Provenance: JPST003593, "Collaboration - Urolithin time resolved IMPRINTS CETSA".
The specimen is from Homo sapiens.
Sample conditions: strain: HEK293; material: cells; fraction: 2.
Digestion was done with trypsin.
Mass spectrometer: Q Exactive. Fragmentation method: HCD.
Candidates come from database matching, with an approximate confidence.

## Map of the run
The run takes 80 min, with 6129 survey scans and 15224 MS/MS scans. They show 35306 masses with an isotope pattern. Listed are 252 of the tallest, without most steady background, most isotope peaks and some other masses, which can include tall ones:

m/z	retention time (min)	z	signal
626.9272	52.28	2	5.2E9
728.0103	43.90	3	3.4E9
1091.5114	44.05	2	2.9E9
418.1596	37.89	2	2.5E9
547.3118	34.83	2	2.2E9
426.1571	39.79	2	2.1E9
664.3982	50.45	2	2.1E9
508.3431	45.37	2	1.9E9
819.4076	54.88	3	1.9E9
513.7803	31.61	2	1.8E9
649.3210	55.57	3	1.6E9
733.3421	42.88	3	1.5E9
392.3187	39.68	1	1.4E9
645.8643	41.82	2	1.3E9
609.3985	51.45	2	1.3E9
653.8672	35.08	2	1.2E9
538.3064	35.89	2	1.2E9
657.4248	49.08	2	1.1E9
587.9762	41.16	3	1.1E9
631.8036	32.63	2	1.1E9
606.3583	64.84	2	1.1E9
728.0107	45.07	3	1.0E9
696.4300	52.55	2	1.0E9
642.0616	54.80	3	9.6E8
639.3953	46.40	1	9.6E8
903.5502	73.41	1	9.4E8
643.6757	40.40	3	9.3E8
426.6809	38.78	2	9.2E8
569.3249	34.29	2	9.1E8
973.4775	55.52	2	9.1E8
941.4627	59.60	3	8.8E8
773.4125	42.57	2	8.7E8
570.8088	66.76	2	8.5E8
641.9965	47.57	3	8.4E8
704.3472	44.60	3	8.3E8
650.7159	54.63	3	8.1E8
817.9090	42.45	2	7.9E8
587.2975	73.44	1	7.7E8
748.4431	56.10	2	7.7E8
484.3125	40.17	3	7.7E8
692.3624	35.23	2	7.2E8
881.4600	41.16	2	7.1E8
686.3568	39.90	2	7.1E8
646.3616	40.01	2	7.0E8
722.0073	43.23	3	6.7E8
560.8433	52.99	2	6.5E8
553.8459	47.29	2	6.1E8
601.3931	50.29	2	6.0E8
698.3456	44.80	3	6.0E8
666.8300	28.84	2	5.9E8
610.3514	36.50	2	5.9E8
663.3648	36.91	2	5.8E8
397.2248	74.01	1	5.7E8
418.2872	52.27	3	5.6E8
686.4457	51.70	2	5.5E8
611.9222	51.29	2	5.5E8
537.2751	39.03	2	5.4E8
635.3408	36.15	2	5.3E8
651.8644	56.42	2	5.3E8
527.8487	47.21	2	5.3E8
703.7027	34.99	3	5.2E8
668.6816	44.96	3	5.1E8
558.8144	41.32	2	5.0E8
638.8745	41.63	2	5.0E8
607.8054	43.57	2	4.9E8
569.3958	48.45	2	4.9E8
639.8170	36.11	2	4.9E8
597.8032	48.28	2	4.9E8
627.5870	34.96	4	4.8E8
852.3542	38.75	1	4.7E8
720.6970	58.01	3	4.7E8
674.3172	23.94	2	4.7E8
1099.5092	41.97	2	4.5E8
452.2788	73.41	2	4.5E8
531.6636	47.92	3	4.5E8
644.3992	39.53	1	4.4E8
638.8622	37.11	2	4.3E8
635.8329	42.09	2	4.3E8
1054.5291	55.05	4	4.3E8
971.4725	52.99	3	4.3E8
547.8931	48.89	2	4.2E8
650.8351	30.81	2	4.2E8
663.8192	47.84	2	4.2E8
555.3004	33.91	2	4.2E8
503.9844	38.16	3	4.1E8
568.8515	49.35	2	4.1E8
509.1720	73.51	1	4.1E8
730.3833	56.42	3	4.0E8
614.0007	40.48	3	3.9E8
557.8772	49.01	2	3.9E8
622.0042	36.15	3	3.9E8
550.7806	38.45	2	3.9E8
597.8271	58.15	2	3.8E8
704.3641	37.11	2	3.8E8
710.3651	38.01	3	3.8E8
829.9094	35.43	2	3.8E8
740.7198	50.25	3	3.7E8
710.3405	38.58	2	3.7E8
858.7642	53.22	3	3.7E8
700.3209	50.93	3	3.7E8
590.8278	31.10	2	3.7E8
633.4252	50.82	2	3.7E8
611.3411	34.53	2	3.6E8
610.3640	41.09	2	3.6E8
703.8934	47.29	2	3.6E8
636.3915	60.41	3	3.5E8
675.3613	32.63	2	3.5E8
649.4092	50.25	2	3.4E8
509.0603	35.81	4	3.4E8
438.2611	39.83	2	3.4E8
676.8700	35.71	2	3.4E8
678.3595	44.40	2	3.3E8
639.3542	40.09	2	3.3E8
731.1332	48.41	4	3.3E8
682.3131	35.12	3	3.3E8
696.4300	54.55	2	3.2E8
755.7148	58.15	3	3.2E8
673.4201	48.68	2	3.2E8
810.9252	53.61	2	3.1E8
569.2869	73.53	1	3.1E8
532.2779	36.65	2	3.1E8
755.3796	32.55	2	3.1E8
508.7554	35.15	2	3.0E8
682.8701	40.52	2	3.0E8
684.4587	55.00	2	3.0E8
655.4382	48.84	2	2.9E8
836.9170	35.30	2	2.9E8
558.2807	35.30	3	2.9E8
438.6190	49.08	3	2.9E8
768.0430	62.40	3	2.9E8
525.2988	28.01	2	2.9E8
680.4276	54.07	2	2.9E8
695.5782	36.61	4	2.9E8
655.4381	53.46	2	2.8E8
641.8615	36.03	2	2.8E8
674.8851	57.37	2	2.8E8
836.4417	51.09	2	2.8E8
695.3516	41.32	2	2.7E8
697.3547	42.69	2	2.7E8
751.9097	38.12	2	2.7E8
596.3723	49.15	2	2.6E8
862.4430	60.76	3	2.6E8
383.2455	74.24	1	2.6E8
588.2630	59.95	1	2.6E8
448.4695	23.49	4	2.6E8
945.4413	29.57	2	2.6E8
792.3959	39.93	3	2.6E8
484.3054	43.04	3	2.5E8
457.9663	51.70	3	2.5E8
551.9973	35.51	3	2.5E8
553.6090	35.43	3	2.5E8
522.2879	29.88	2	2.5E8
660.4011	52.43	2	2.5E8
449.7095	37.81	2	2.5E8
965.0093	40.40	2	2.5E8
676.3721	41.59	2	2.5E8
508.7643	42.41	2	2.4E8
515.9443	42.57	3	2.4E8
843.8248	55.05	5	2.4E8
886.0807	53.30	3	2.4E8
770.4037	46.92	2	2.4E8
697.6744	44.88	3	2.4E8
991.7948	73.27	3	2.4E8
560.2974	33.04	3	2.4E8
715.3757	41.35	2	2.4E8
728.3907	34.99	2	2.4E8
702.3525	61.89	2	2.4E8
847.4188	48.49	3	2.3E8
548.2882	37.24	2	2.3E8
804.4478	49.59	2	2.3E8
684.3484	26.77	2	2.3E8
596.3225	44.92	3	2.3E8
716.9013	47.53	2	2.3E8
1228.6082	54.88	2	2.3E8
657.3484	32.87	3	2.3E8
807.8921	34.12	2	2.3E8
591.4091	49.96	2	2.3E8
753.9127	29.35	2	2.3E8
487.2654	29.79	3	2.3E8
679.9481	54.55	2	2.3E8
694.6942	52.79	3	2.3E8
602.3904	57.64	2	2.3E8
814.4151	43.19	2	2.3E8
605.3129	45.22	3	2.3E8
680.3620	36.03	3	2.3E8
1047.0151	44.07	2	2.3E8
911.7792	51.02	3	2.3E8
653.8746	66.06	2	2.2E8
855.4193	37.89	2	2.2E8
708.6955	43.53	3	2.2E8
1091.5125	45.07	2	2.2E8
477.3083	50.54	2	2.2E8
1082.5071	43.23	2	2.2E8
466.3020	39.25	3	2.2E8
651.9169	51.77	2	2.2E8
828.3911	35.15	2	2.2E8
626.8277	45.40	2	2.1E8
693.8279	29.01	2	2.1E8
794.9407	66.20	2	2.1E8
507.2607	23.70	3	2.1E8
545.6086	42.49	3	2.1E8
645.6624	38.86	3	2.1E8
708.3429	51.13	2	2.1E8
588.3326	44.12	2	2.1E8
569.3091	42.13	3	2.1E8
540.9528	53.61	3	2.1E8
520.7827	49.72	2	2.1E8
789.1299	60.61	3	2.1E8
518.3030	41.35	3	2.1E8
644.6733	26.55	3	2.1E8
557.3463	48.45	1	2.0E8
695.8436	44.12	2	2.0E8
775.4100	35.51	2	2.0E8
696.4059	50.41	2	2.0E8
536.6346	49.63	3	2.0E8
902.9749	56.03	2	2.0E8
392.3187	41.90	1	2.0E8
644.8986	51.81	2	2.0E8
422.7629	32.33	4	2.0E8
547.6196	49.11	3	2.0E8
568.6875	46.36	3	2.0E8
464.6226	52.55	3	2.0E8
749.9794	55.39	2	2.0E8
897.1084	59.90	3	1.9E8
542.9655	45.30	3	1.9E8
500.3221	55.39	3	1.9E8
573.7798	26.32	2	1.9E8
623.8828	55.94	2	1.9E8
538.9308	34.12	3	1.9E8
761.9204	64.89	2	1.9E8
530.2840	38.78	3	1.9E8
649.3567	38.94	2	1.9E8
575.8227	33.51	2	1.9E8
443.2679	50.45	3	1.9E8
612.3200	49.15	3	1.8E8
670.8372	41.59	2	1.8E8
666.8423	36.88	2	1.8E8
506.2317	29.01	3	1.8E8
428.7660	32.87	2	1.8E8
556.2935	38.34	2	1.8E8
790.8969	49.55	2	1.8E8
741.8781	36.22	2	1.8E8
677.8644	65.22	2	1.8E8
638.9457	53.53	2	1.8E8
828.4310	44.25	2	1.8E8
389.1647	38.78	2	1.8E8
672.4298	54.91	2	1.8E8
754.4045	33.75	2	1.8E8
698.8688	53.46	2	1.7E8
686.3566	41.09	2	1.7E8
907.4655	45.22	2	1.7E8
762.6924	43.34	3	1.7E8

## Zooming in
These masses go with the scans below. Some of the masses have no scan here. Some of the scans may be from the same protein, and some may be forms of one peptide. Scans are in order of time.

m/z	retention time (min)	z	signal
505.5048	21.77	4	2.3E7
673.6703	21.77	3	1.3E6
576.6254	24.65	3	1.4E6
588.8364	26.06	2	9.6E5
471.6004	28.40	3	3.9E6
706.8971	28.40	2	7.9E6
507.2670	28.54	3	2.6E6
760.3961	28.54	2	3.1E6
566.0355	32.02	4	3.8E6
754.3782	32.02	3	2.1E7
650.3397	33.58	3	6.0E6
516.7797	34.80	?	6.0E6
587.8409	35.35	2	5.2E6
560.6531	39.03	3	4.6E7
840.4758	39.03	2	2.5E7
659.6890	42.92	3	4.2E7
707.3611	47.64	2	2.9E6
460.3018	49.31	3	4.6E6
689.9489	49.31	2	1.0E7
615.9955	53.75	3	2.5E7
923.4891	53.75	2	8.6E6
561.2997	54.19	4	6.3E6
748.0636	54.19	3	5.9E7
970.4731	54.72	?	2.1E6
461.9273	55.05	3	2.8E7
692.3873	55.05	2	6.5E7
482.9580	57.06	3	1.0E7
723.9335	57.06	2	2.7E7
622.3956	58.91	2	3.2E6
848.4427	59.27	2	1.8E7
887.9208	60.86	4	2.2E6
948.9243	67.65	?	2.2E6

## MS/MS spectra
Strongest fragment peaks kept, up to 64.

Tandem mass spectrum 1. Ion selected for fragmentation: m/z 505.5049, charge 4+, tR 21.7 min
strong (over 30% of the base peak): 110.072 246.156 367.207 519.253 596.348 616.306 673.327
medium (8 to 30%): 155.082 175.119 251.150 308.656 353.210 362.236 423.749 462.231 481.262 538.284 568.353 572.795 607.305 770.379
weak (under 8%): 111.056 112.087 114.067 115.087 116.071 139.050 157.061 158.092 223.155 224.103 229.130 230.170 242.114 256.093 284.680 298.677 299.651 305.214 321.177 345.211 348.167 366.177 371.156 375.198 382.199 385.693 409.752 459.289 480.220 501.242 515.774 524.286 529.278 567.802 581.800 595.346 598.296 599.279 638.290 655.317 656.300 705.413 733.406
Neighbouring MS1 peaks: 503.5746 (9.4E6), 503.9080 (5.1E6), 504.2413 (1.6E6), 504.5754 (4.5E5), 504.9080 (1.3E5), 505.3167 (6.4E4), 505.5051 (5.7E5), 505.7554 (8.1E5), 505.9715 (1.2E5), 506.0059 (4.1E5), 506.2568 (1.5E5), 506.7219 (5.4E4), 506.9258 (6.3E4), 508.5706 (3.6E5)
Peaks accounted for: 175.119 (y_1 +R), 246.156 (y_2 +A), 375.198 (y_3 +E), 462.231 (y_4 +S), 519.253 (y_5 +G), 616.306 (y_6 +P), 308.656 (y_6 2+), 673.327 (y_7 +G), 770.379 (y_8 +P), 385.693 (y_8 2+), 362.236 (b_1 +[TMTpro]-G), 459.289 (b_2 +P), 596.348 (b_3 +H), 298.677 (b_3 2+), 733.406 (b_4 +H), 367.207 (b_4 2+), 423.749 (b_5 2+ +L), 481.262 (b_6 2+ +D), 321.177 (b_6 3+), 538.284 (b_7 2+ +N), 581.800 (b_8 2+ +S), 158.092 (y_1-NH3), 229.130 (y_2-NH3), 598.296 (y_6-H2O), 599.279 (y_6-NH3), 299.651 (y_6-H2O 2+), 655.317 (y_7-H2O), 656.300 (y_7-NH3), 529.278 (b_7-H2O 2+), 572.795 (b_8-H2O 2+), 568.353 (a_3), 705.413 (a_4), 155.082 (int. PG), 223.155 (int. HL-CO), 224.103 (int. SPG-H2O), 242.114 (int. SPG), 251.150 (int. HL), 366.177 (int. HLD), 371.156 (int. PGSE), 480.220 (int. HLDN), 110.072 (H immonium), 112.087 (R-NH3 immonium), 305.214 (intact tag)
Top candidate: [TMTpro]-GPHHLDNSSPGPGSEAR (0.99)
From: Ataxin-2-like protein (ATXN2L, Q8WWM7)

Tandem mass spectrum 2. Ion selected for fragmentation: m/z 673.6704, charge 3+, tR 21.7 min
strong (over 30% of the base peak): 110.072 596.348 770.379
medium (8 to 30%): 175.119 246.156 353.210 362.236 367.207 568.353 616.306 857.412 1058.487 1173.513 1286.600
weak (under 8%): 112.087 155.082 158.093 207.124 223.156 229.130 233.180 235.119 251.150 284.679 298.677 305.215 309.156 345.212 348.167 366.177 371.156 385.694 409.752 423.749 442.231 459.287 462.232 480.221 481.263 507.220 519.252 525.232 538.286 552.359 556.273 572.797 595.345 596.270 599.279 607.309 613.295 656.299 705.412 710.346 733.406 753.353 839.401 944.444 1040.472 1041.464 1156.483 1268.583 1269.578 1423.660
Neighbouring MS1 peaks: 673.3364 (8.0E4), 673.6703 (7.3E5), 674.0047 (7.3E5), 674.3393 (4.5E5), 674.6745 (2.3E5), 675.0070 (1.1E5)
Same neutral mass as scan 1, at another charge and at about the same time. The peaks in common include that scan's b_7 2+, y_1, y_2, y_4, y_5, y_6, y_8 and y_8 2+.
Peaks accounted for: 175.119 (y_1 +R), 246.156 (y_2 +A), 462.232 (y_4 +SE), 519.252 (y_5 +G), 616.306 (y_6 +P), 770.379 (y_8 +PG), 385.694 (y_8 2+), 857.412 (y_9 +S), 944.444 (y_10 +S), 1058.487 (y_11 +N), 1173.513 (y_12 +D), 1286.600 (y_13 +L), 1423.660 (y_14 +H), 362.236 (b_1 +[TMTpro]-G), 459.287 (b_2 +P), 596.348 (b_3 +H), 298.677 (b_3 2+), 733.406 (b_4 +H), 367.207 (b_4 2+), 423.749 (b_5 2+ +L), 481.263 (b_6 2+ +D), 538.286 (b_7 2+ +N), 158.093 (y_1-NH3), 229.130 (y_2-NH3), 599.279 (y_6-NH3), 656.299 (y_7-NH3), 753.353 (y_8-NH3), 839.401 (y_9-H2O), 1040.472 (y_11-H2O), 1041.464 (y_11-NH3), 1156.483 (y_12-NH3), 1268.583 (y_13-H2O), 1269.578 (y_13-NH3), 572.797 (b_8-H2O 2+), 568.353 (a_3), 705.412 (a_4), 155.082 (int. PG), 207.124 (int. PH-CO), 223.156 (int. HL-CO), 235.119 (int. PH), 251.150 (int. HL), 309.156 (int. PGPG), 366.177 (int. HLD), 371.156 (int. PGSE), 480.221 (int. HLDN), 525.232 (int. PGPGSE), 110.072 (H immonium), 112.087 (R-NH3 immonium), 305.215 (intact tag)
Top candidate: [TMTpro]-GPHHLDNSSPGPGSEAR (0.99)
From: Ataxin-2-like protein (ATXN2L, Q8WWM7)

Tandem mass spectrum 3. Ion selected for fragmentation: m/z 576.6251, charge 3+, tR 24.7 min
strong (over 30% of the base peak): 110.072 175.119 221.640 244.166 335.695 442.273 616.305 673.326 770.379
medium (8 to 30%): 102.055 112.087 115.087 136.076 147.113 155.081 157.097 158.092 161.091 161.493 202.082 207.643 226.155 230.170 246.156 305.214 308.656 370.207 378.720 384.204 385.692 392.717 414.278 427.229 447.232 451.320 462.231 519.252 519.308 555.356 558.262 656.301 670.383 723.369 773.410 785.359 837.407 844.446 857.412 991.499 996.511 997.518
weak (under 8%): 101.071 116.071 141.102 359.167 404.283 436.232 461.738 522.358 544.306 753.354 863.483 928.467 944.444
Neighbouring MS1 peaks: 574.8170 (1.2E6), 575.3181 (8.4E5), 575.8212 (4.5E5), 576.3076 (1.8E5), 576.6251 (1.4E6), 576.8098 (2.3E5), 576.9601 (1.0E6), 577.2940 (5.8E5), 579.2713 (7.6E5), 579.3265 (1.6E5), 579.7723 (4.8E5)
Against scan 2, the neutral mass is about 291.14 Da lighter. The peaks in common include that scan's y_2, y_4, y_5, y_6, y_8, y_8 2+, y_9 and y_10. Shifted by that mass, divided by the ion's charge: that scan's b_4 to 442.273 (b_1 here), b_4 2+ to 221.640 (b_1 2+ here), b_6 2+ to 335.695 (b_3 2+ here), b_7 2+ to 392.717 (b_4 2+ here).
Peaks accounted for: 175.119 (y_1 +R), 246.156 (y_2 +A), 462.231 (y_4 +SE), 519.252 (y_5 +G), 616.305 (y_6 +P), 308.656 (y_6 2+), 673.326 (y_7 +G), 770.379 (y_8 +P), 385.692 (y_8 2+), 857.412 (y_9 +S), 944.444 (y_10 +S), 442.273 (b_1 +[TMTpro]-H), 221.640 (b_1 2+), 555.356 (b_2 +L), 670.383 (b_3 +D), 335.695 (b_3 2+), 392.717 (b_4 2+ +N), 436.232 (b_5 2+ +S), 158.092 (y_1-NH3), 656.301 (y_7-NH3), 753.354 (y_8-NH3), 384.204 (b_4-NH3 2+), 427.229 (b_5-H2O 2+), 414.278 (a_1), 155.081 (int. PG), 202.082 (int. NS), 102.055 (E immonium), 110.072 (H immonium), 112.087 (R-NH3 immonium), 305.214 (intact tag)
Top candidate: [TMTpro]-HLDNSSPGPGSEAR (0.99)
From: Ataxin-2-like protein (ATXN2L, Q8WWM7)

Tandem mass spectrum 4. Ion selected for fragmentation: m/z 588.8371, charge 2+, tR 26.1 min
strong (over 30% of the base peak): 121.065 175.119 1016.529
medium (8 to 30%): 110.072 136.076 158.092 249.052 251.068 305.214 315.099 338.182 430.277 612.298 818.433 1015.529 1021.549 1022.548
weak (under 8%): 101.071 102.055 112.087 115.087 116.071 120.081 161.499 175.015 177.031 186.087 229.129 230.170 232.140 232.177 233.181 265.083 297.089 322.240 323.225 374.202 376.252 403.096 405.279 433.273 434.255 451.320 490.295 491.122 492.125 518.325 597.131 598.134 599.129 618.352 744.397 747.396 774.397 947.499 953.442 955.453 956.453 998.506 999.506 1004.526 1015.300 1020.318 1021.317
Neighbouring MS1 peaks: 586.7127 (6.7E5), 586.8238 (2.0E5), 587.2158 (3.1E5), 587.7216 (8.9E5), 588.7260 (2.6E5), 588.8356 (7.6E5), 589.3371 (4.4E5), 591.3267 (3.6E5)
Peaks accounted for: 175.119 (y_1 +R), 430.277 (y_4 +ALA), 744.397 (y_7 +GQE), 433.273 (b_1 +[TMTpro]-Q), 490.295 (b_2 +G), 618.352 (b_3 +Q), 747.396 (b_4 +E), 818.433 (b_5 +A), 158.092 (y_1-NH3), 229.129 (y_2-NH3), 405.279 (a_1), 101.071 (Q immonium), 102.055 (E immonium), 112.087 (R-NH3 immonium), 305.214 (intact tag)
Top candidate: [TMTpro]-QGQEALAR (0.98)
From: Tubulin-specific chaperone C (TBCC, Q15814)

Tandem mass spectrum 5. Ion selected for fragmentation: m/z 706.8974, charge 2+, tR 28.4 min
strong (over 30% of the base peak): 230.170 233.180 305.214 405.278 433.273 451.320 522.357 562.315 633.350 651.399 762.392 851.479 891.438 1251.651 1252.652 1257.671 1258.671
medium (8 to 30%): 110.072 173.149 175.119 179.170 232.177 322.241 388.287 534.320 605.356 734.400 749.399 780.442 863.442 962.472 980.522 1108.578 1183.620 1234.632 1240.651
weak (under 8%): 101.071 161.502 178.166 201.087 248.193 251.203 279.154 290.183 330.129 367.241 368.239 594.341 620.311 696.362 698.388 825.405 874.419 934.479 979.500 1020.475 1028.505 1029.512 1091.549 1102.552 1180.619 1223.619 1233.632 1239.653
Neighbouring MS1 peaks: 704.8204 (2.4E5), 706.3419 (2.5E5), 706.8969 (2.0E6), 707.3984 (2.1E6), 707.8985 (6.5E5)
Peaks accounted for: 451.320 (y_1 +K[TMTpro]), 522.357 (y_2 +A), 651.399 (y_3 +E), 780.442 (y_4 +E), 851.479 (y_5 +A), 980.522 (y_6 +E), 433.273 (b_1 +[TMTpro]-Q), 562.315 (b_2 +E), 633.350 (b_3 +A), 762.392 (b_4 +E), 891.438 (b_5 +E), 962.472 (b_6 +A), 405.278 (a_1), 534.320 (a_2), 605.356 (a_3), 734.400 (a_4), 863.442 (a_5), 934.479 (a_6), 698.388 (prec-NH3 2+), 201.087 (int. EA), 330.129 (int. EAE), 101.071 (Q immonium), 305.214 (intact tag)
Top candidate: [TMTpro]-QEAEEAK[TMTpro] (0.99)
From: Moesin (MSN, P26038)

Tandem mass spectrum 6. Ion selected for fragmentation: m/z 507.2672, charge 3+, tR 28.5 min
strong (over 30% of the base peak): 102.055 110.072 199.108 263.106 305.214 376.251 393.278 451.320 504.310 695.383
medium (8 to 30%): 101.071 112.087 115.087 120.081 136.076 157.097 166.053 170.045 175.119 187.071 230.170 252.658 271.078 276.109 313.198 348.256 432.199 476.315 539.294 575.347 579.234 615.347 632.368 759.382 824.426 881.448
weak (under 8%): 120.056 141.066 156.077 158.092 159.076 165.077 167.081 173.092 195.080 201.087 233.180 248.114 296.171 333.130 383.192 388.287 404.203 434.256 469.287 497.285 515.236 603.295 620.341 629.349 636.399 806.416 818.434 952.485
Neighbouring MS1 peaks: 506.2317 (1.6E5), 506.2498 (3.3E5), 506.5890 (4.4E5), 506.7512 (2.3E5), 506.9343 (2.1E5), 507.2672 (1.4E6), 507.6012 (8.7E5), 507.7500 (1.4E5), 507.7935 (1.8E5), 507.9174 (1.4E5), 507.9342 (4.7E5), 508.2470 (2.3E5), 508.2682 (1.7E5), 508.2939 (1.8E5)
Peaks accounted for: 166.053 (y_1 +M[Oxidation]), 263.106 (y_2 +P), 603.295 (y_5 +RPS), 759.382 (y_7 +GV), 376.251 (b_1 +[TMTpro]-A), 504.310 (b_2 +Q), 575.347 (b_3 +A), 632.368 (b_4 +G), 818.434 (b_6 +EG), 629.349 (b_10 2+), 199.108 (y_2-CH4SO), 383.192 (y_4-CH4SO), 539.294 (y_5-CH4SO), 695.383 (y_7-CH4SO), 824.426 (y_8-CH4SO), 881.448 (y_9-CH4SO), 952.485 (y_10-CH4SO), 615.347 (b_4-NH3), 620.341 (b_10-H2O 2+), 348.256 (a_1), 476.315 (a_2), 313.198 (int. GVR), 101.071 (Q immonium), 102.055 (E immonium), 112.087 (R-NH3 immonium), 305.214 (intact tag)
Top candidate: [TMTpro]-AQAGEGVRPSPM[Oxidation] (0.99)
From: Pyridoxal kinase (PDXK, O00764)

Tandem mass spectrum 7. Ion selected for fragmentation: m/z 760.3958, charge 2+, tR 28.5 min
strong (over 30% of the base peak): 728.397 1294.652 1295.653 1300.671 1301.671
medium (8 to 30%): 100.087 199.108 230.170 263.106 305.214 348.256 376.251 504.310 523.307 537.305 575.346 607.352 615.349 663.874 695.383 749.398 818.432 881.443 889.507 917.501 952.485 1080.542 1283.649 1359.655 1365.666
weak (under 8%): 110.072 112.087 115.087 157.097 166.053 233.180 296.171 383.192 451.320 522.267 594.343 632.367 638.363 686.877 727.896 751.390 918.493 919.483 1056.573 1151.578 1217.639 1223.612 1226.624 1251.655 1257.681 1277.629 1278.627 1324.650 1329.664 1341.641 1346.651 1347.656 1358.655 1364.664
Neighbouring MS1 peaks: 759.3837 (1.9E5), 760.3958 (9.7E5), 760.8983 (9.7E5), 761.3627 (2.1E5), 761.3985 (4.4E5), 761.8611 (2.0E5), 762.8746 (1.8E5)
Same neutral mass as scan 6, at another charge and at about the same time. Recurring here: scan 6's b_1, b_2, b_3, b_4, b_6, y_1 and y_2.
Peaks accounted for: 166.053 (y_1 +M[Oxidation]), 263.106 (y_2 +P), 376.251 (b_1 +[TMTpro]-A), 504.310 (b_2 +Q), 575.346 (b_3 +A), 632.367 (b_4 +G), 818.432 (b_6 +EG), 917.501 (b_7 +V), 537.305 (b_8 2+ +R), 1257.681 (b_10 +PS), 199.108 (y_2-CH4SO), 383.192 (y_4-CH4SO), 638.363 (y_6-CH4SO), 695.383 (y_7-CH4SO), 881.443 (y_9-CH4SO), 952.485 (y_10-CH4SO), 1080.542 (y_11-CH4SO), 1056.573 (b_8-NH3), 348.256 (a_1), 889.507 (a_7), 728.397 (prec-CH4SO 2+), 751.390 (prec-H2O 2+), 112.087 (R-NH3 immonium), 305.214 (intact tag)
Top candidate: [TMTpro]-AQAGEGVRPSPM[Oxidation] (0.99)
From: Pyridoxal kinase (PDXK, O00764)

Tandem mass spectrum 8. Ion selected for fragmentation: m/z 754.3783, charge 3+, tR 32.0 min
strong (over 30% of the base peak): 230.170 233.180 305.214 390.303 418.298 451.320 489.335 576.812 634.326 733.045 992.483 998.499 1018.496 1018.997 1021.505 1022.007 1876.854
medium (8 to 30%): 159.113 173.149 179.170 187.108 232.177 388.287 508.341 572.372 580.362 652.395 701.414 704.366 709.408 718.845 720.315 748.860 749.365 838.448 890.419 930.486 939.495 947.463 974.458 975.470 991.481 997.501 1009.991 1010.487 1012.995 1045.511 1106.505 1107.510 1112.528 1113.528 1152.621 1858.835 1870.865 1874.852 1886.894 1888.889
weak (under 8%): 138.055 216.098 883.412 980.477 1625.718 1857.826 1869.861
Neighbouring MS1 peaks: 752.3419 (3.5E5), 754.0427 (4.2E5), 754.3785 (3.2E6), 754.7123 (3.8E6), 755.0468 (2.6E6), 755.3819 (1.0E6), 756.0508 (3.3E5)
Peaks accounted for: 451.320 (y_1 +K[TMTpro]), 580.362 (y_2 +E), 709.408 (y_3 +E), 838.448 (y_4 +E), 939.495 (y_5 +T), 1152.621 (y_7 +GR), 576.812 (y_7 2+), 634.326 (y_8 2+ +D), 748.860 (y_10 2+ +ND), 418.298 (b_1 +[TMTpro]-I), 489.335 (b_2 +A), 572.372 (b_3-CH4SO), 701.414 (b_4-CH4SO), 930.486 (b_6-CH4SO), 1045.511 (b_7-CH4SO), 390.303 (a_1), 733.045 (prec-CH4SO 3+), 305.214 (intact tag), 749.365 (y_10 2+ iso1)
Top candidate: [TMTpro]-IAM[Oxidation]ENDDGRTEEEK[TMTpro] (0.99)
From: Ataxin-2-like protein (ATXN2L, Q8WWM7)

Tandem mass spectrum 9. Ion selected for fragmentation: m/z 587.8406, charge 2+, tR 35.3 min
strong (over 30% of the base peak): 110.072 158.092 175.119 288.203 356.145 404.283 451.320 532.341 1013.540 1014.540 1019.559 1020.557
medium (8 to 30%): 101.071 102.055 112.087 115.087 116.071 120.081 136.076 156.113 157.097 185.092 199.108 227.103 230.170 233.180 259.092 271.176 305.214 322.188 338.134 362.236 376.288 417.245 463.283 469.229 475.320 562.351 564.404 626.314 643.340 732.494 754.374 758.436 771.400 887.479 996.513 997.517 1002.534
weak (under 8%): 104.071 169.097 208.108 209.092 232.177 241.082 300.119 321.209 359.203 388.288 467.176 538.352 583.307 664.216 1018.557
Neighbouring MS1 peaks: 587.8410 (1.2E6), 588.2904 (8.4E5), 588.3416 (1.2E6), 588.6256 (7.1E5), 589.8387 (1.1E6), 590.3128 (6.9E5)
Peaks accounted for: 175.119 (y_1 +R), 288.203 (y_2 +L), 417.245 (y_3 +E), 643.340 (y_5 +PE), 771.400 (y_6 +Q), 404.283 (b_1 +[TMTpro]-V), 532.341 (b_2 +Q), 758.436 (b_4 +PE), 887.479 (b_5 +E), 158.092 (y_1-NH3), 271.176 (y_2-NH3), 626.314 (y_5-NH3), 754.374 (y_6-NH3), 376.288 (a_1), 338.134 (int. PEE-H2O), 356.145 (int. PEE), 469.229 (int. PEEL), 101.071 (Q immonium), 102.055 (E immonium), 112.087 (R-NH3 immonium), 305.214 (intact tag)
Top candidate: [TMTpro]-VQPEELR (0.95)
From: Choline/ethanolamine kinase (CHKB, Q9Y259)

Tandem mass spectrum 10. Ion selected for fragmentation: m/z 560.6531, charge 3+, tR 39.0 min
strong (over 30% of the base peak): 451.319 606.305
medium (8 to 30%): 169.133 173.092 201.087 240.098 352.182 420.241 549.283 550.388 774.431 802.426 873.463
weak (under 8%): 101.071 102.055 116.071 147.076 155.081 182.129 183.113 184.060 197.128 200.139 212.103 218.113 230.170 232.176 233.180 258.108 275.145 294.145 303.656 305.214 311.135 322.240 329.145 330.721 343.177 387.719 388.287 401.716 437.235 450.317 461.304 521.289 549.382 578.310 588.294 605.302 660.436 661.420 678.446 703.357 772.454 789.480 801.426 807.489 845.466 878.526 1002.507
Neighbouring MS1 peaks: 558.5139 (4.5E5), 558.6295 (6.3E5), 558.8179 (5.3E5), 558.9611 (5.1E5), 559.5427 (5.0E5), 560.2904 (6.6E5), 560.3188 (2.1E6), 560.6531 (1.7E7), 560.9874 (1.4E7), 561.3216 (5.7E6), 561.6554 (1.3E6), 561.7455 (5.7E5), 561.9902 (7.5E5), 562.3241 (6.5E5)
Peaks accounted for: 451.319 (y_1 +K[TMTpro]), 550.388 (y_2 +V), 678.446 (y_3 +Q), 807.489 (y_4 +E), 878.526 (y_5 +A), 420.241 (b_1 +[TMTpro]-D), 549.283 (b_2 +E), 606.305 (b_3 +G), 703.357 (b_4 +P), 802.426 (b_5 +V), 873.463 (b_6 +A), 1002.507 (b_7 +E), 660.436 (y_3-H2O), 661.420 (y_3-NH3), 789.480 (y_4-H2O), 588.294 (b_3-H2O), 521.289 (a_2), 578.310 (a_3), 774.431 (a_5), 845.466 (a_6), 155.081 (int. GP), 169.133 (int. PV-CO), 173.092 (int. AE-CO), 197.128 (int. PV), 201.087 (int. AE), 240.098 (int. EQ-H2O), 258.108 (int. EQ), 311.135 (int. AEQ-H2O), 329.145 (int. AEQ), 101.071 (Q immonium), 102.055 (E immonium), 305.214 (intact tag)
Top candidate: [TMTpro]-DEGPVAEQVK[TMTpro] (0.99)
From: Ataxin-2-like protein (ATXN2L, Q8WWM7)

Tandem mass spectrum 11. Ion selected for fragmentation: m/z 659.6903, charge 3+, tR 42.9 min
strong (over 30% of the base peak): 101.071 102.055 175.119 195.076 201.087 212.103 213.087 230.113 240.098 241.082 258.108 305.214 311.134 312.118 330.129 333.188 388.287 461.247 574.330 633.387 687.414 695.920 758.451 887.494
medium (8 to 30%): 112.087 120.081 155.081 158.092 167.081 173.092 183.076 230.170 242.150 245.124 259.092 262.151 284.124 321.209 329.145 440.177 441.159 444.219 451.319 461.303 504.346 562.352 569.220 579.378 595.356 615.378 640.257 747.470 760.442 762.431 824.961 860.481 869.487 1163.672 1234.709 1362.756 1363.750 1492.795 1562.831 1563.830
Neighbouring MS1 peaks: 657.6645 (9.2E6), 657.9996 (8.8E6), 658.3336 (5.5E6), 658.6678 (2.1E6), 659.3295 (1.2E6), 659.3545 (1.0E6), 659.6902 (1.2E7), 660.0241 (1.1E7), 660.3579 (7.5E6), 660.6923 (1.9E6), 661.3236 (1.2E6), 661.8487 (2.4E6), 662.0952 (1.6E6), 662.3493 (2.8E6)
Peaks accounted for: 175.119 (y_1 +R), 262.151 (y_2 +S), 333.188 (y_3 +A), 461.247 (y_4 +Q), 574.330 (y_5 +L), 687.414 (y_6 +L), 758.451 (y_7 +A), 887.494 (y_8 +E), 695.920 (y_10 2+ +AK[TMTpro]), 760.442 (y_11 2+ +E), 824.961 (y_12 2+ +E), 860.481 (y_13 2+ +A), 258.108 (b_2 +QE), 329.145 (b_3 +A), 158.092 (y_1-NH3), 245.124 (y_2-NH3), 444.219 (y_4-NH3), 869.487 (y_8-H2O), 240.098 (b_2-H2O), 241.082 (b_2-NH3), 311.134 (b_3-H2O), 312.118 (b_3-NH3), 440.177 (b_4-H2O), 441.159 (b_4-NH3), 569.220 (b_5-H2O), 640.257 (b_6-H2O), 101.071 (a_1), 230.113 (a_2), 173.092 (int. EA-CO), 183.076 (int. EA-H2O), 201.087 (int. EA), 242.150 (int. LQ), 259.092 (int. EE), 330.129 (int. EAE), 504.346 (int. AK[TMTpro]), 562.352 (int. K[TMTpro]E), 615.378 (int. EAK[TMTpro]-H2O), 633.387 (int. EAK[TMTpro]), 762.431 (int. EEAK[TMTpro]), 102.055 (E immonium), 112.087 (R-NH3 immonium), 305.214 (intact tag)
Top candidate: QEAEEAK[TMTpro]EALLQASR (0.99)
From: Moesin (MSN, P26038)

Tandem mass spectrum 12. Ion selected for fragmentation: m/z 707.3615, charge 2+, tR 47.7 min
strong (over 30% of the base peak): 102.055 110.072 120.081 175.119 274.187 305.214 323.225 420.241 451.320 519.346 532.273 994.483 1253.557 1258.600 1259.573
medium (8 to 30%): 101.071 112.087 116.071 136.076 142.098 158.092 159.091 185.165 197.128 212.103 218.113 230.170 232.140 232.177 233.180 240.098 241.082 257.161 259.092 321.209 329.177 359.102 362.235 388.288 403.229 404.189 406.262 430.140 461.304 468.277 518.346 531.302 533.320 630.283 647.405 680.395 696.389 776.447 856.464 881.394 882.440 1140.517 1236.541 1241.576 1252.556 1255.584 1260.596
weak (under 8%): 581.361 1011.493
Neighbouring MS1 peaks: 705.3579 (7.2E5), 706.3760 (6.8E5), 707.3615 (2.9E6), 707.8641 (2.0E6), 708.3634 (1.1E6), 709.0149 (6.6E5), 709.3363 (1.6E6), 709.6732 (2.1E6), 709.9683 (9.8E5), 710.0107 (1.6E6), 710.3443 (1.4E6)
Peaks accounted for: 175.119 (y_1 +R), 274.187 (y_2 +V), 403.229 (y_3 +E), 532.273 (y_4 +E), 881.394 (y_7 +FSD), 994.483 (y_8 +I), 420.241 (b_1 +[TMTpro]-D), 533.320 (b_2 +I), 680.395 (b_3 +F), 1011.493 (b_6 +SDE), 158.092 (y_1-NH3), 257.161 (y_2-NH3), 102.055 (E immonium), 112.087 (R-NH3 immonium), 120.081 (F immonium), 305.214 (intact tag)
Top candidate: [TMTpro]-DIFSDEEVR (0.99)
From: Glutaredoxin-3 (GLRX3, O76003)

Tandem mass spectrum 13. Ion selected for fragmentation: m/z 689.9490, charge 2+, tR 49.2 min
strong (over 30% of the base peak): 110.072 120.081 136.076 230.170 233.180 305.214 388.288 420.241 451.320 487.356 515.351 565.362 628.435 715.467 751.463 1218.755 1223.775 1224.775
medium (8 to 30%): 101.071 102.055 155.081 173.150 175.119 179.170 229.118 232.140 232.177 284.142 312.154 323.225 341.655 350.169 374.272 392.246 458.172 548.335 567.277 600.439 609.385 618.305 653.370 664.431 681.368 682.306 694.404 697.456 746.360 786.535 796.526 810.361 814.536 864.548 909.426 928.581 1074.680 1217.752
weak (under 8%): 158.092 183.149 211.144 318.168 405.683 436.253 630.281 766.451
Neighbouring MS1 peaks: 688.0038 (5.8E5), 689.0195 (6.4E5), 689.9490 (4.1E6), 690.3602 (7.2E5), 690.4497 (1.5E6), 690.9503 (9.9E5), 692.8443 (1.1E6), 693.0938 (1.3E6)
Peaks accounted for: 451.320 (y_1 +K[TMTpro]), 565.362 (y_2 +N), 664.431 (y_3 +V), 751.463 (y_4 +S), 864.548 (y_5 +L), 515.351 (b_2 +[TMTpro]-PL), 628.435 (b_3 +L), 715.467 (b_4 +S), 814.536 (b_5 +V), 928.581 (b_6 +N), 548.335 (y_2-NH3), 697.456 (b_4-H2O), 796.526 (b_5-H2O), 374.272 (a_1), 487.356 (a_2), 600.439 (a_3), 786.535 (a_5), 305.214 (intact tag)
Top candidate: [TMTpro]-PLLSVNK[TMTpro] (0.98)
From: Ataxin-2-like protein (ATXN2L, Q8WWM7)

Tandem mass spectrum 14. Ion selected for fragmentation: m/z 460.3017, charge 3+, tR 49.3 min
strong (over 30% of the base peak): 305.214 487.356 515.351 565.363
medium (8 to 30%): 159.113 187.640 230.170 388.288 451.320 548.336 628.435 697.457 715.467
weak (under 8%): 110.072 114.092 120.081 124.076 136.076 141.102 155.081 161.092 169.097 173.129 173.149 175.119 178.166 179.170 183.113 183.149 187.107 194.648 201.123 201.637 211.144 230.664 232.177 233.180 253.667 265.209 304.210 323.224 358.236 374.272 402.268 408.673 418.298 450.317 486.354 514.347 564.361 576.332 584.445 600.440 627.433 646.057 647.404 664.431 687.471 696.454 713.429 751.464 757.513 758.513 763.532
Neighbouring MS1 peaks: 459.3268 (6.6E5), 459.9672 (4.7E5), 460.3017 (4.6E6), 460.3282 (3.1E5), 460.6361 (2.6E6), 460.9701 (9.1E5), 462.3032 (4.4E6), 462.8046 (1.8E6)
Same neutral mass as scan 13, in a different charge state and at about the same time. Recurring here: scan 13's b_2, b_3, b_4, y_1, y_2, y_3 and y_4.
Peaks accounted for: 451.320 (y_1 +K[TMTpro]), 565.363 (y_2 +N), 664.431 (y_3 +V), 751.464 (y_4 +S), 402.268 (b_1 +[TMTpro]-P), 515.351 (b_2 +L), 628.435 (b_3 +L), 715.467 (b_4 +S), 548.336 (y_2-NH3), 647.404 (y_3-NH3), 697.457 (b_4-H2O), 374.272 (a_1), 487.356 (a_2), 600.440 (a_3), 687.471 (a_4), 159.113 (int. SV-CO), 169.097 (int. SV-H2O), 173.129 (int. LS-CO), 183.113 (int. LS-H2O), 187.107 (int. SV), 201.123 (int. LS), 305.214 (intact tag)
Top candidate: [TMTpro]-PLLSVNK[TMTpro] (0.99)
From: Ataxin-2-like protein (ATXN2L, Q8WWM7)

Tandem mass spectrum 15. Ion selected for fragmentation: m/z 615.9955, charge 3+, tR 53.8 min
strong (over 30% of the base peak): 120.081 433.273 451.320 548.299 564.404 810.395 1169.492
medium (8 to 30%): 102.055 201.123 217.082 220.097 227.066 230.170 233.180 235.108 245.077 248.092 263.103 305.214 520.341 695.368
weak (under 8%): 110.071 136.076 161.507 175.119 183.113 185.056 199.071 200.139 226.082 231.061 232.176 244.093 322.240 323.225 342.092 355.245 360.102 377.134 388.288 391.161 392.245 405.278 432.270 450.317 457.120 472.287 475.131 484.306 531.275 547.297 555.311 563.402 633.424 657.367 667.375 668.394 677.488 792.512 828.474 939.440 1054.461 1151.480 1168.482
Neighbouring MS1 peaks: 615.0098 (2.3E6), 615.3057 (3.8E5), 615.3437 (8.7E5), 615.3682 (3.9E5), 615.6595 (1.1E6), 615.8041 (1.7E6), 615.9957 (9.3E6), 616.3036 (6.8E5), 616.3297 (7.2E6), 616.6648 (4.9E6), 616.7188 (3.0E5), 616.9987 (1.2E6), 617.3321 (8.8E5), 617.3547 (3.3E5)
Peaks accounted for: 451.320 (y_1 +K[TMTpro]), 564.404 (y_2 +L), 677.488 (y_3 +I), 792.512 (y_4 +D), 433.273 (b_1 +[TMTpro]-Q), 548.299 (b_2 +D), 695.368 (b_3 +F), 810.395 (b_4 +D), 939.440 (b_5 +E), 1054.461 (b_6 +D), 1169.492 (b_7 +D), 531.275 (b_2-NH3), 1151.480 (b_7-H2O), 405.278 (a_1), 667.375 (a_3), 217.082 (int. DE-CO), 227.066 (int. DE-H2O), 231.061 (int. DD), 235.108 (int. DF-CO), 245.077 (int. DE), 263.103 (int. DF), 342.092 (int. DED-H2O), 360.102 (int. DED), 475.131 (int. DEDD), 102.055 (E immonium), 120.081 (F immonium), 305.214 (intact tag)
Top candidate: [TMTpro]-QDFDEDDILK[TMTpro] (0.99)
From: Eukaryotic translation initiation factor 5B (EIF5B, O60841)

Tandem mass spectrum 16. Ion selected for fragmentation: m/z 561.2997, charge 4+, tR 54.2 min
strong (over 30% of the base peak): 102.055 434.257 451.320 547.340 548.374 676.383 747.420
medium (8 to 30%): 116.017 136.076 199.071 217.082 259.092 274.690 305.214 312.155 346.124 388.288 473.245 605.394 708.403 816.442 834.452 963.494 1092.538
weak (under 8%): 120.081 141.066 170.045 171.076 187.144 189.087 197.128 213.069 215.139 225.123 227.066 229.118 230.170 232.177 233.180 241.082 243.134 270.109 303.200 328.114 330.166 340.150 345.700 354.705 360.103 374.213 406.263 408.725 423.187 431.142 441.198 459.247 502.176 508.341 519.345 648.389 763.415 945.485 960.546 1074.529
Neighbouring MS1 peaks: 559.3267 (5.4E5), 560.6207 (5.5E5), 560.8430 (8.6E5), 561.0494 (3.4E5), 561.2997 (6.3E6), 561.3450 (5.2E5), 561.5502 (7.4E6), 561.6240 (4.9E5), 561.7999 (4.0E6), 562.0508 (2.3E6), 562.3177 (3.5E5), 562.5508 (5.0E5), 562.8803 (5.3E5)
Peaks accounted for: 451.320 (y_1 +K[TMTpro]), 548.374 (y_2 +P), 274.690 (y_2 2+), 708.403 (y_3 +C[Carbamidomethyl]), 354.705 (y_3 2+), 434.257 (b_1 +[TMTpro]-E), 547.340 (b_2 +L), 676.383 (b_3 +E), 747.420 (b_4 +A), 834.452 (b_5 +S), 963.494 (b_6 +E), 1092.538 (b_7 +E), 816.442 (b_5-H2O), 945.485 (b_6-H2O), 1074.529 (b_7-H2O), 406.263 (a_1), 519.345 (a_2), 648.389 (a_3), 187.144 (int. TI-CO), 189.087 (int. SE-CO), 197.128 (int. TI-H2O), 199.071 (int. SE-H2O), 215.139 (int. TI), 217.082 (int. SE), 225.123 (int. LE-H2O), 229.118 (int. LD), 241.082 (int. EE-H2O), 243.134 (int. LE), 259.092 (int. EE), 312.155 (int. LDT-H2O), 328.114 (int. SEE-H2O), 330.166 (int. LDT), 346.124 (int. SEE), 102.055 (E immonium), 305.214 (intact tag)
Top candidate: [TMTpro]-ELEASEELDTIC[Carbamidomethyl]PK[TMTpro] (0.99)
From: Glutaredoxin-3 (GLRX3, O76003)

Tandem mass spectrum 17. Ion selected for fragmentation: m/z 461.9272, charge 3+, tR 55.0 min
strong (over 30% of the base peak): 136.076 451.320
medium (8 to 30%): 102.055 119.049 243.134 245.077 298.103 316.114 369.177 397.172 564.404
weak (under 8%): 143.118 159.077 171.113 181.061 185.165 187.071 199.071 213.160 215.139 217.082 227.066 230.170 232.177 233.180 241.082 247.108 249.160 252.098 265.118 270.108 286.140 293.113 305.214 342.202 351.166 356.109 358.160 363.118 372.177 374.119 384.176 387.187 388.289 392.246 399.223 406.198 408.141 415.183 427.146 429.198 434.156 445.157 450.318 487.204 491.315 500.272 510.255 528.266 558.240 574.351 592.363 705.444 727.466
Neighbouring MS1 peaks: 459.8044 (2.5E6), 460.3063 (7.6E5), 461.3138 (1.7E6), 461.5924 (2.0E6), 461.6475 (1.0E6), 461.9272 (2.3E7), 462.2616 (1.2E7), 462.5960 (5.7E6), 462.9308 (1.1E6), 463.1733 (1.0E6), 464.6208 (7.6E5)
Peaks accounted for: 451.320 (y_1 +K[TMTpro]), 564.404 (y_2 +L), 727.466 (y_3 +Y), 245.077 (b_2 +ED), 316.114 (b_3 +A), 415.183 (b_4 +V), 528.266 (b_5 +L), 227.066 (b_2-H2O), 298.103 (b_3-H2O), 397.172 (b_4-H2O), 510.255 (b_5-H2O), 102.055 (a_1), 217.082 (a_2), 387.187 (a_4), 500.272 (a_5), 143.118 (int. AV-CO), 159.077 (int. DA-CO), 171.113 (int. AV), 185.165 (int. VL-CO), 187.071 (int. DA), 213.160 (int. VL), 215.139 (int. LE-CO), 243.134 (int. LE), 265.118 (int. EY-CO), 286.140 (int. DAV), 293.113 (int. EY), 342.202 (int. VLE), 399.223 (int. DAVL), 406.198 (int. LEY), 136.076 (Y immonium), 305.214 (intact tag)
Top candidate: EDAVLEYLK[TMTpro] (0.99)
From: Moesin (MSN, P26038)

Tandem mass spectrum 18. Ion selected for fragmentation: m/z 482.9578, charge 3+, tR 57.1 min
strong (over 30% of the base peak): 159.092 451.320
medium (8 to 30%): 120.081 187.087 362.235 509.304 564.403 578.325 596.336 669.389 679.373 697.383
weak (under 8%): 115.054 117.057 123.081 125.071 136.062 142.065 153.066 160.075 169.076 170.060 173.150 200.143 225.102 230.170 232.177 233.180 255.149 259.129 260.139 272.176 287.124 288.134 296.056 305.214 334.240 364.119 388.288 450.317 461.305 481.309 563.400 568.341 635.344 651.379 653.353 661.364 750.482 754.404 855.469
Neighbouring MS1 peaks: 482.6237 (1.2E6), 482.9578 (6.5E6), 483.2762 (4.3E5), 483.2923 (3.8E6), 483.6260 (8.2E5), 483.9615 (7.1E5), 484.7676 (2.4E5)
Peaks accounted for: 451.320 (y_1 +K[TMTpro]), 564.403 (y_2 +L), 750.482 (y_3 +W), 362.235 (b_1 +[TMTpro]-G), 509.304 (b_2 +F), 596.336 (b_3 +S), 697.383 (b_4 +T), 578.325 (b_3-H2O), 679.373 (b_4-H2O), 334.240 (a_1), 481.309 (a_2), 568.341 (a_3), 669.389 (a_4), 260.139 (int. TW-CO), 288.134 (int. TW), 120.081 (F immonium), 159.092 (W immonium), 305.214 (intact tag)
Top candidate: [TMTpro]-GFSTWLK[TMTpro] (0.98)
From: Moesin (MSN, P26038)

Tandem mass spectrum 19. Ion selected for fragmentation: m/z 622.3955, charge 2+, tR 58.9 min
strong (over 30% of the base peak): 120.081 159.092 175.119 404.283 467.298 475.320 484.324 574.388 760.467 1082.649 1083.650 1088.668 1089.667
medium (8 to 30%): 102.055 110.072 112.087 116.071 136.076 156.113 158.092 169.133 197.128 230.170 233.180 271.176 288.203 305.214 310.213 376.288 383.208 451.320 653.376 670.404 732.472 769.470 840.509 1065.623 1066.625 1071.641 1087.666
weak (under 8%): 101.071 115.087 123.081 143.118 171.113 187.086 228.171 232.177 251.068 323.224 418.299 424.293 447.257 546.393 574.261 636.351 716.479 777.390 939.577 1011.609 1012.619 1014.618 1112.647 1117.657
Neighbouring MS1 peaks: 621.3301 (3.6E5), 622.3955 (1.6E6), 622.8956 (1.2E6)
Peaks accounted for: 175.119 (y_1 +R), 288.203 (y_2 +L), 484.324 (y_4 +PV), 670.404 (y_5 +W), 769.470 (y_6 +V), 840.509 (y_7 +A), 404.283 (b_1 +[TMTpro]-V), 475.320 (b_2 +A), 574.388 (b_3 +V), 760.467 (b_4 +W), 158.092 (y_1-NH3), 271.176 (y_2-NH3), 467.298 (y_4-NH3), 653.376 (y_5-NH3), 376.288 (a_1), 546.393 (a_3), 732.472 (a_4), 143.118 (int. AV-CO), 169.133 (int. PV-CO), 171.113 (int. AV), 197.128 (int. PV), 310.213 (int. PVL), 383.208 (int. VWP), 112.087 (R-NH3 immonium), 159.092 (W immonium), 305.214 (intact tag)
Top candidate: [TMTpro]-VAVWPVLR (0.98)
From: ATPase family gene 2 protein homolog B (AFG2B, Q9BVQ7)

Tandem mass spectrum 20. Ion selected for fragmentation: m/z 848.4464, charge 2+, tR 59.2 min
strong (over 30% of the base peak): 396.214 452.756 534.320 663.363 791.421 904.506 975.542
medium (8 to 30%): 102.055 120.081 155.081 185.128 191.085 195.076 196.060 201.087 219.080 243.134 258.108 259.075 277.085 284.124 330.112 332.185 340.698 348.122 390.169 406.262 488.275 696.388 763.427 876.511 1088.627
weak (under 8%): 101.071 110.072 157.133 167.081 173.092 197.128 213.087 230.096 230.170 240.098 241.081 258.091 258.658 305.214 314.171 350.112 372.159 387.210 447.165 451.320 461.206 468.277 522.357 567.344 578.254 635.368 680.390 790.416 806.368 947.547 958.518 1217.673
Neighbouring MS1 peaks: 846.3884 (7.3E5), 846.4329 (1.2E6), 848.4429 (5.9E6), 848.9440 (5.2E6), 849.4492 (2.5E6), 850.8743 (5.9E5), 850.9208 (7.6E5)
Peaks accounted for: 332.185 (y_3 +AEL), 406.262 (b_1 +[TMTpro]-T), 534.320 (b_2 +Q), 663.363 (b_3 +E), 791.421 (b_4 +Q), 904.506 (b_5 +L), 975.542 (b_6 +A), 1088.627 (b_7 +L), 1217.673 (b_8 +E), 243.134 (y_2-H2O), 314.171 (y_3-H2O), 461.206 (y_4-H2O), 958.518 (b_6-NH3), 635.368 (a_3), 763.427 (a_4), 876.511 (a_5), 947.547 (a_6), 157.133 (int. LA-CO), 173.092 (int. AE-CO), 185.128 (int. LA), 191.085 (int. M[Oxidation]A-CO), 201.087 (int. AE), 219.080 (int. M[Oxidation]A), 240.098 (int. QE-H2O), 258.108 (int. QE), 259.075 (int. EM[Oxidation]-H2O), 277.085 (int. EM[Oxidation]), 330.112 (int. EM[Oxidation]A-H2O), 348.122 (int. EM[Oxidation]A), 372.159 (int. LEM[Oxidation]-H2O), 390.169 (int. LEM[Oxidation]), 101.071 (Q immonium), 102.055 (E immonium), 305.214 (intact tag)
Top candidate: [TMTpro]-TQEQLALEM[Oxidation]AEL (0.99)
From: Moesin (MSN, P26038)

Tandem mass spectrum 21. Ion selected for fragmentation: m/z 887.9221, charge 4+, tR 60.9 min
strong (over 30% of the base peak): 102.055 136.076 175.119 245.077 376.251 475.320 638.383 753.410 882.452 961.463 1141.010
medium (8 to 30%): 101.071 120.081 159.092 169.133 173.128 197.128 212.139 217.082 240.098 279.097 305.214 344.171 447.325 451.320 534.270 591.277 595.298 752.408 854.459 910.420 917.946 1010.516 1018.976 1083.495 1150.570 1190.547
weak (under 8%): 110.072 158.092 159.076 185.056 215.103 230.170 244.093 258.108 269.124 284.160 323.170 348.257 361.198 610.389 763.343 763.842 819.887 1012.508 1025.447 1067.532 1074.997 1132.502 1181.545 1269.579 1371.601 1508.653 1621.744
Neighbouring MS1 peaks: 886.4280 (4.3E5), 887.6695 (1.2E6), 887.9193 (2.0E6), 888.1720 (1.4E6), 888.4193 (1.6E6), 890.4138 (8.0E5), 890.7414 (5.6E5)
Peaks accounted for: 175.119 (y_1 +R), 361.198 (y_2 +W), 595.298 (y_4 +AY), 910.420 (y_6 +WE), 1025.447 (y_7 +D), 1181.545 (y_8 +R), 591.277 (y_8 2+), 763.343 (y_11 2+ +TQD), 819.887 (y_12 2+ +L), 917.946 (y_14 2+ +PV), 961.463 (y_15 2+ +S), 1018.976 (y_16 2+ +D), 1083.495 (y_17 2+ +E), 1141.010 (y_18 2+ +D), 1190.547 (y_19 2+ +V), 1269.579 (y_21 2+ +GT), 376.251 (b_1 +[TMTpro]-A), 475.320 (b_2 +V), 638.383 (b_3 +Y), 753.410 (b_4 +D), 882.452 (b_5 +E), 1010.516 (b_6 +Q), 1067.532 (b_7 +G), 158.092 (y_1-NH3), 344.171 (y_2-NH3), 1508.653 (y_11-NH3), 1621.744 (y_12-NH3), 1132.502 (y_18-NH3 2+), 1150.570 (b_8-H2O), 348.257 (a_1), 447.325 (a_2), 610.389 (a_3), 854.459 (a_5), 159.076 (int. GT), 169.133 (int. PV-CO), 197.128 (int. PV), 215.103 (int. VD), 217.082 (int. DE-CO), 240.098 (int. EQ-H2O), 244.093 (int. QD), 245.077 (int. DE), 258.108 (int. EQ), 279.097 (int. YD), 284.160 (int. SPV), 101.071 (Q immonium), 102.055 (E immonium), 136.076 (Y immonium), 159.092 (W immonium), 305.214 (intact tag), 763.842 (y_11 2+ iso1)
Top candidate: [TMTpro]-AVYDEQGTVDEDSPVLTQDRDWEAYWR picked at isotope +1 (0.99)
From: DnaJ homolog subfamily C member 9 (DNAJC9, Q8WXX5)

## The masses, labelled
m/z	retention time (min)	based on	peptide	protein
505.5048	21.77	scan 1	[TMTpro]-GPHHLDNSSPGPGSEAR	ATXN2L
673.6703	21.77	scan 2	[TMTpro]-GPHHLDNSSPGPGSEAR	ATXN2L
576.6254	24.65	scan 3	[TMTpro]-HLDNSSPGPGSEAR	ATXN2L
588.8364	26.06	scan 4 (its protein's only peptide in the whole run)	[TMTpro]-QGQEALAR	TBCC (rests on one peptide)
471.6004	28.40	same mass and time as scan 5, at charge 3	[TMTpro]-QEAEEAK[TMTpro]	MSN
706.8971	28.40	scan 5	[TMTpro]-QEAEEAK[TMTpro]	MSN
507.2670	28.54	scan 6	[TMTpro]-AQAGEGVRPSPM[Oxidation]	PDXK
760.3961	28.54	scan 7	[TMTpro]-AQAGEGVRPSPM[Oxidation]	PDXK
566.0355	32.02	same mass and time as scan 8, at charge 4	[TMTpro]-IAM[Oxidation]ENDDGRTEEEK[TMTpro]	ATXN2L
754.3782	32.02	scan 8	[TMTpro]-IAM[Oxidation]ENDDGRTEEEK[TMTpro]	ATXN2L
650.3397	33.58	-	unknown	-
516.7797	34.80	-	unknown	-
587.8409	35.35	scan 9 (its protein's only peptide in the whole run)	[TMTpro]-VQPEELR	CHKB (rests on one peptide)
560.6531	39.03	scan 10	[TMTpro]-DEGPVAEQVK[TMTpro]	ATXN2L
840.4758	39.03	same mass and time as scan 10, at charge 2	[TMTpro]-DEGPVAEQVK[TMTpro]	ATXN2L
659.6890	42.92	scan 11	QEAEEAK[TMTpro]EALLQASR	MSN
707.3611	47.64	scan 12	[TMTpro]-DIFSDEEVR	GLRX3
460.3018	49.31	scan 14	[TMTpro]-PLLSVNK[TMTpro]	ATXN2L
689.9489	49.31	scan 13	[TMTpro]-PLLSVNK[TMTpro]	ATXN2L
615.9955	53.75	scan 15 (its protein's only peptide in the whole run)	[TMTpro]-QDFDEDDILK[TMTpro]	EIF5B (rests on one peptide)
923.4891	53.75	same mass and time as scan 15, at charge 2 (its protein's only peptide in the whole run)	[TMTpro]-QDFDEDDILK[TMTpro]	EIF5B (rests on one peptide)
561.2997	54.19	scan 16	[TMTpro]-ELEASEELDTIC[Carbamidomethyl]PK[TMTpro]	GLRX3
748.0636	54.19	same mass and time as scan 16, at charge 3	[TMTpro]-ELEASEELDTIC[Carbamidomethyl]PK[TMTpro]	GLRX3
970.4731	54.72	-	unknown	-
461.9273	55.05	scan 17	EDAVLEYLK[TMTpro]	MSN
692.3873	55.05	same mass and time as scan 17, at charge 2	EDAVLEYLK[TMTpro]	MSN
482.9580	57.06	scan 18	[TMTpro]-GFSTWLK[TMTpro]	MSN
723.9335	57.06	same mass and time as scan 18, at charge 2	[TMTpro]-GFSTWLK[TMTpro]	MSN
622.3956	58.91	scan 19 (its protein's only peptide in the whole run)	[TMTpro]-VAVWPVLR	AFG2B (rests on one peptide)
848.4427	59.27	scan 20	[TMTpro]-TQEQLALEM[Oxidation]AEL	MSN
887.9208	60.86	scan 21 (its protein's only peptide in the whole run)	[TMTpro]-AVYDEQGTVDEDSPVLTQDRDWEAYWR picked at isotope +1	DNAJC9 (rests on one peptide)
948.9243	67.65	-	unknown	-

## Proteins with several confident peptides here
- Scans 1, 2, 3, 8, 10, 13 and 14: 5 peptides of Ataxin-2-like protein (ATXN2L, Q8WWM7). These scans cover residues 313-326, 383-399, 646-655 and 671-677 of its 1075 residues.
- Scans 5, 11, 17, 18 and 20: 5 peptides of Moesin (MSN, P26038). These scans cover residues 54-60, 185-193, 394-408 and 413-424 of its 577 residues.
- Scans 12 and 16: 2 peptides of Glutaredoxin-3 (GLRX3, O76003). These scans cover residues 180-188 and 218-231 of its 335 residues.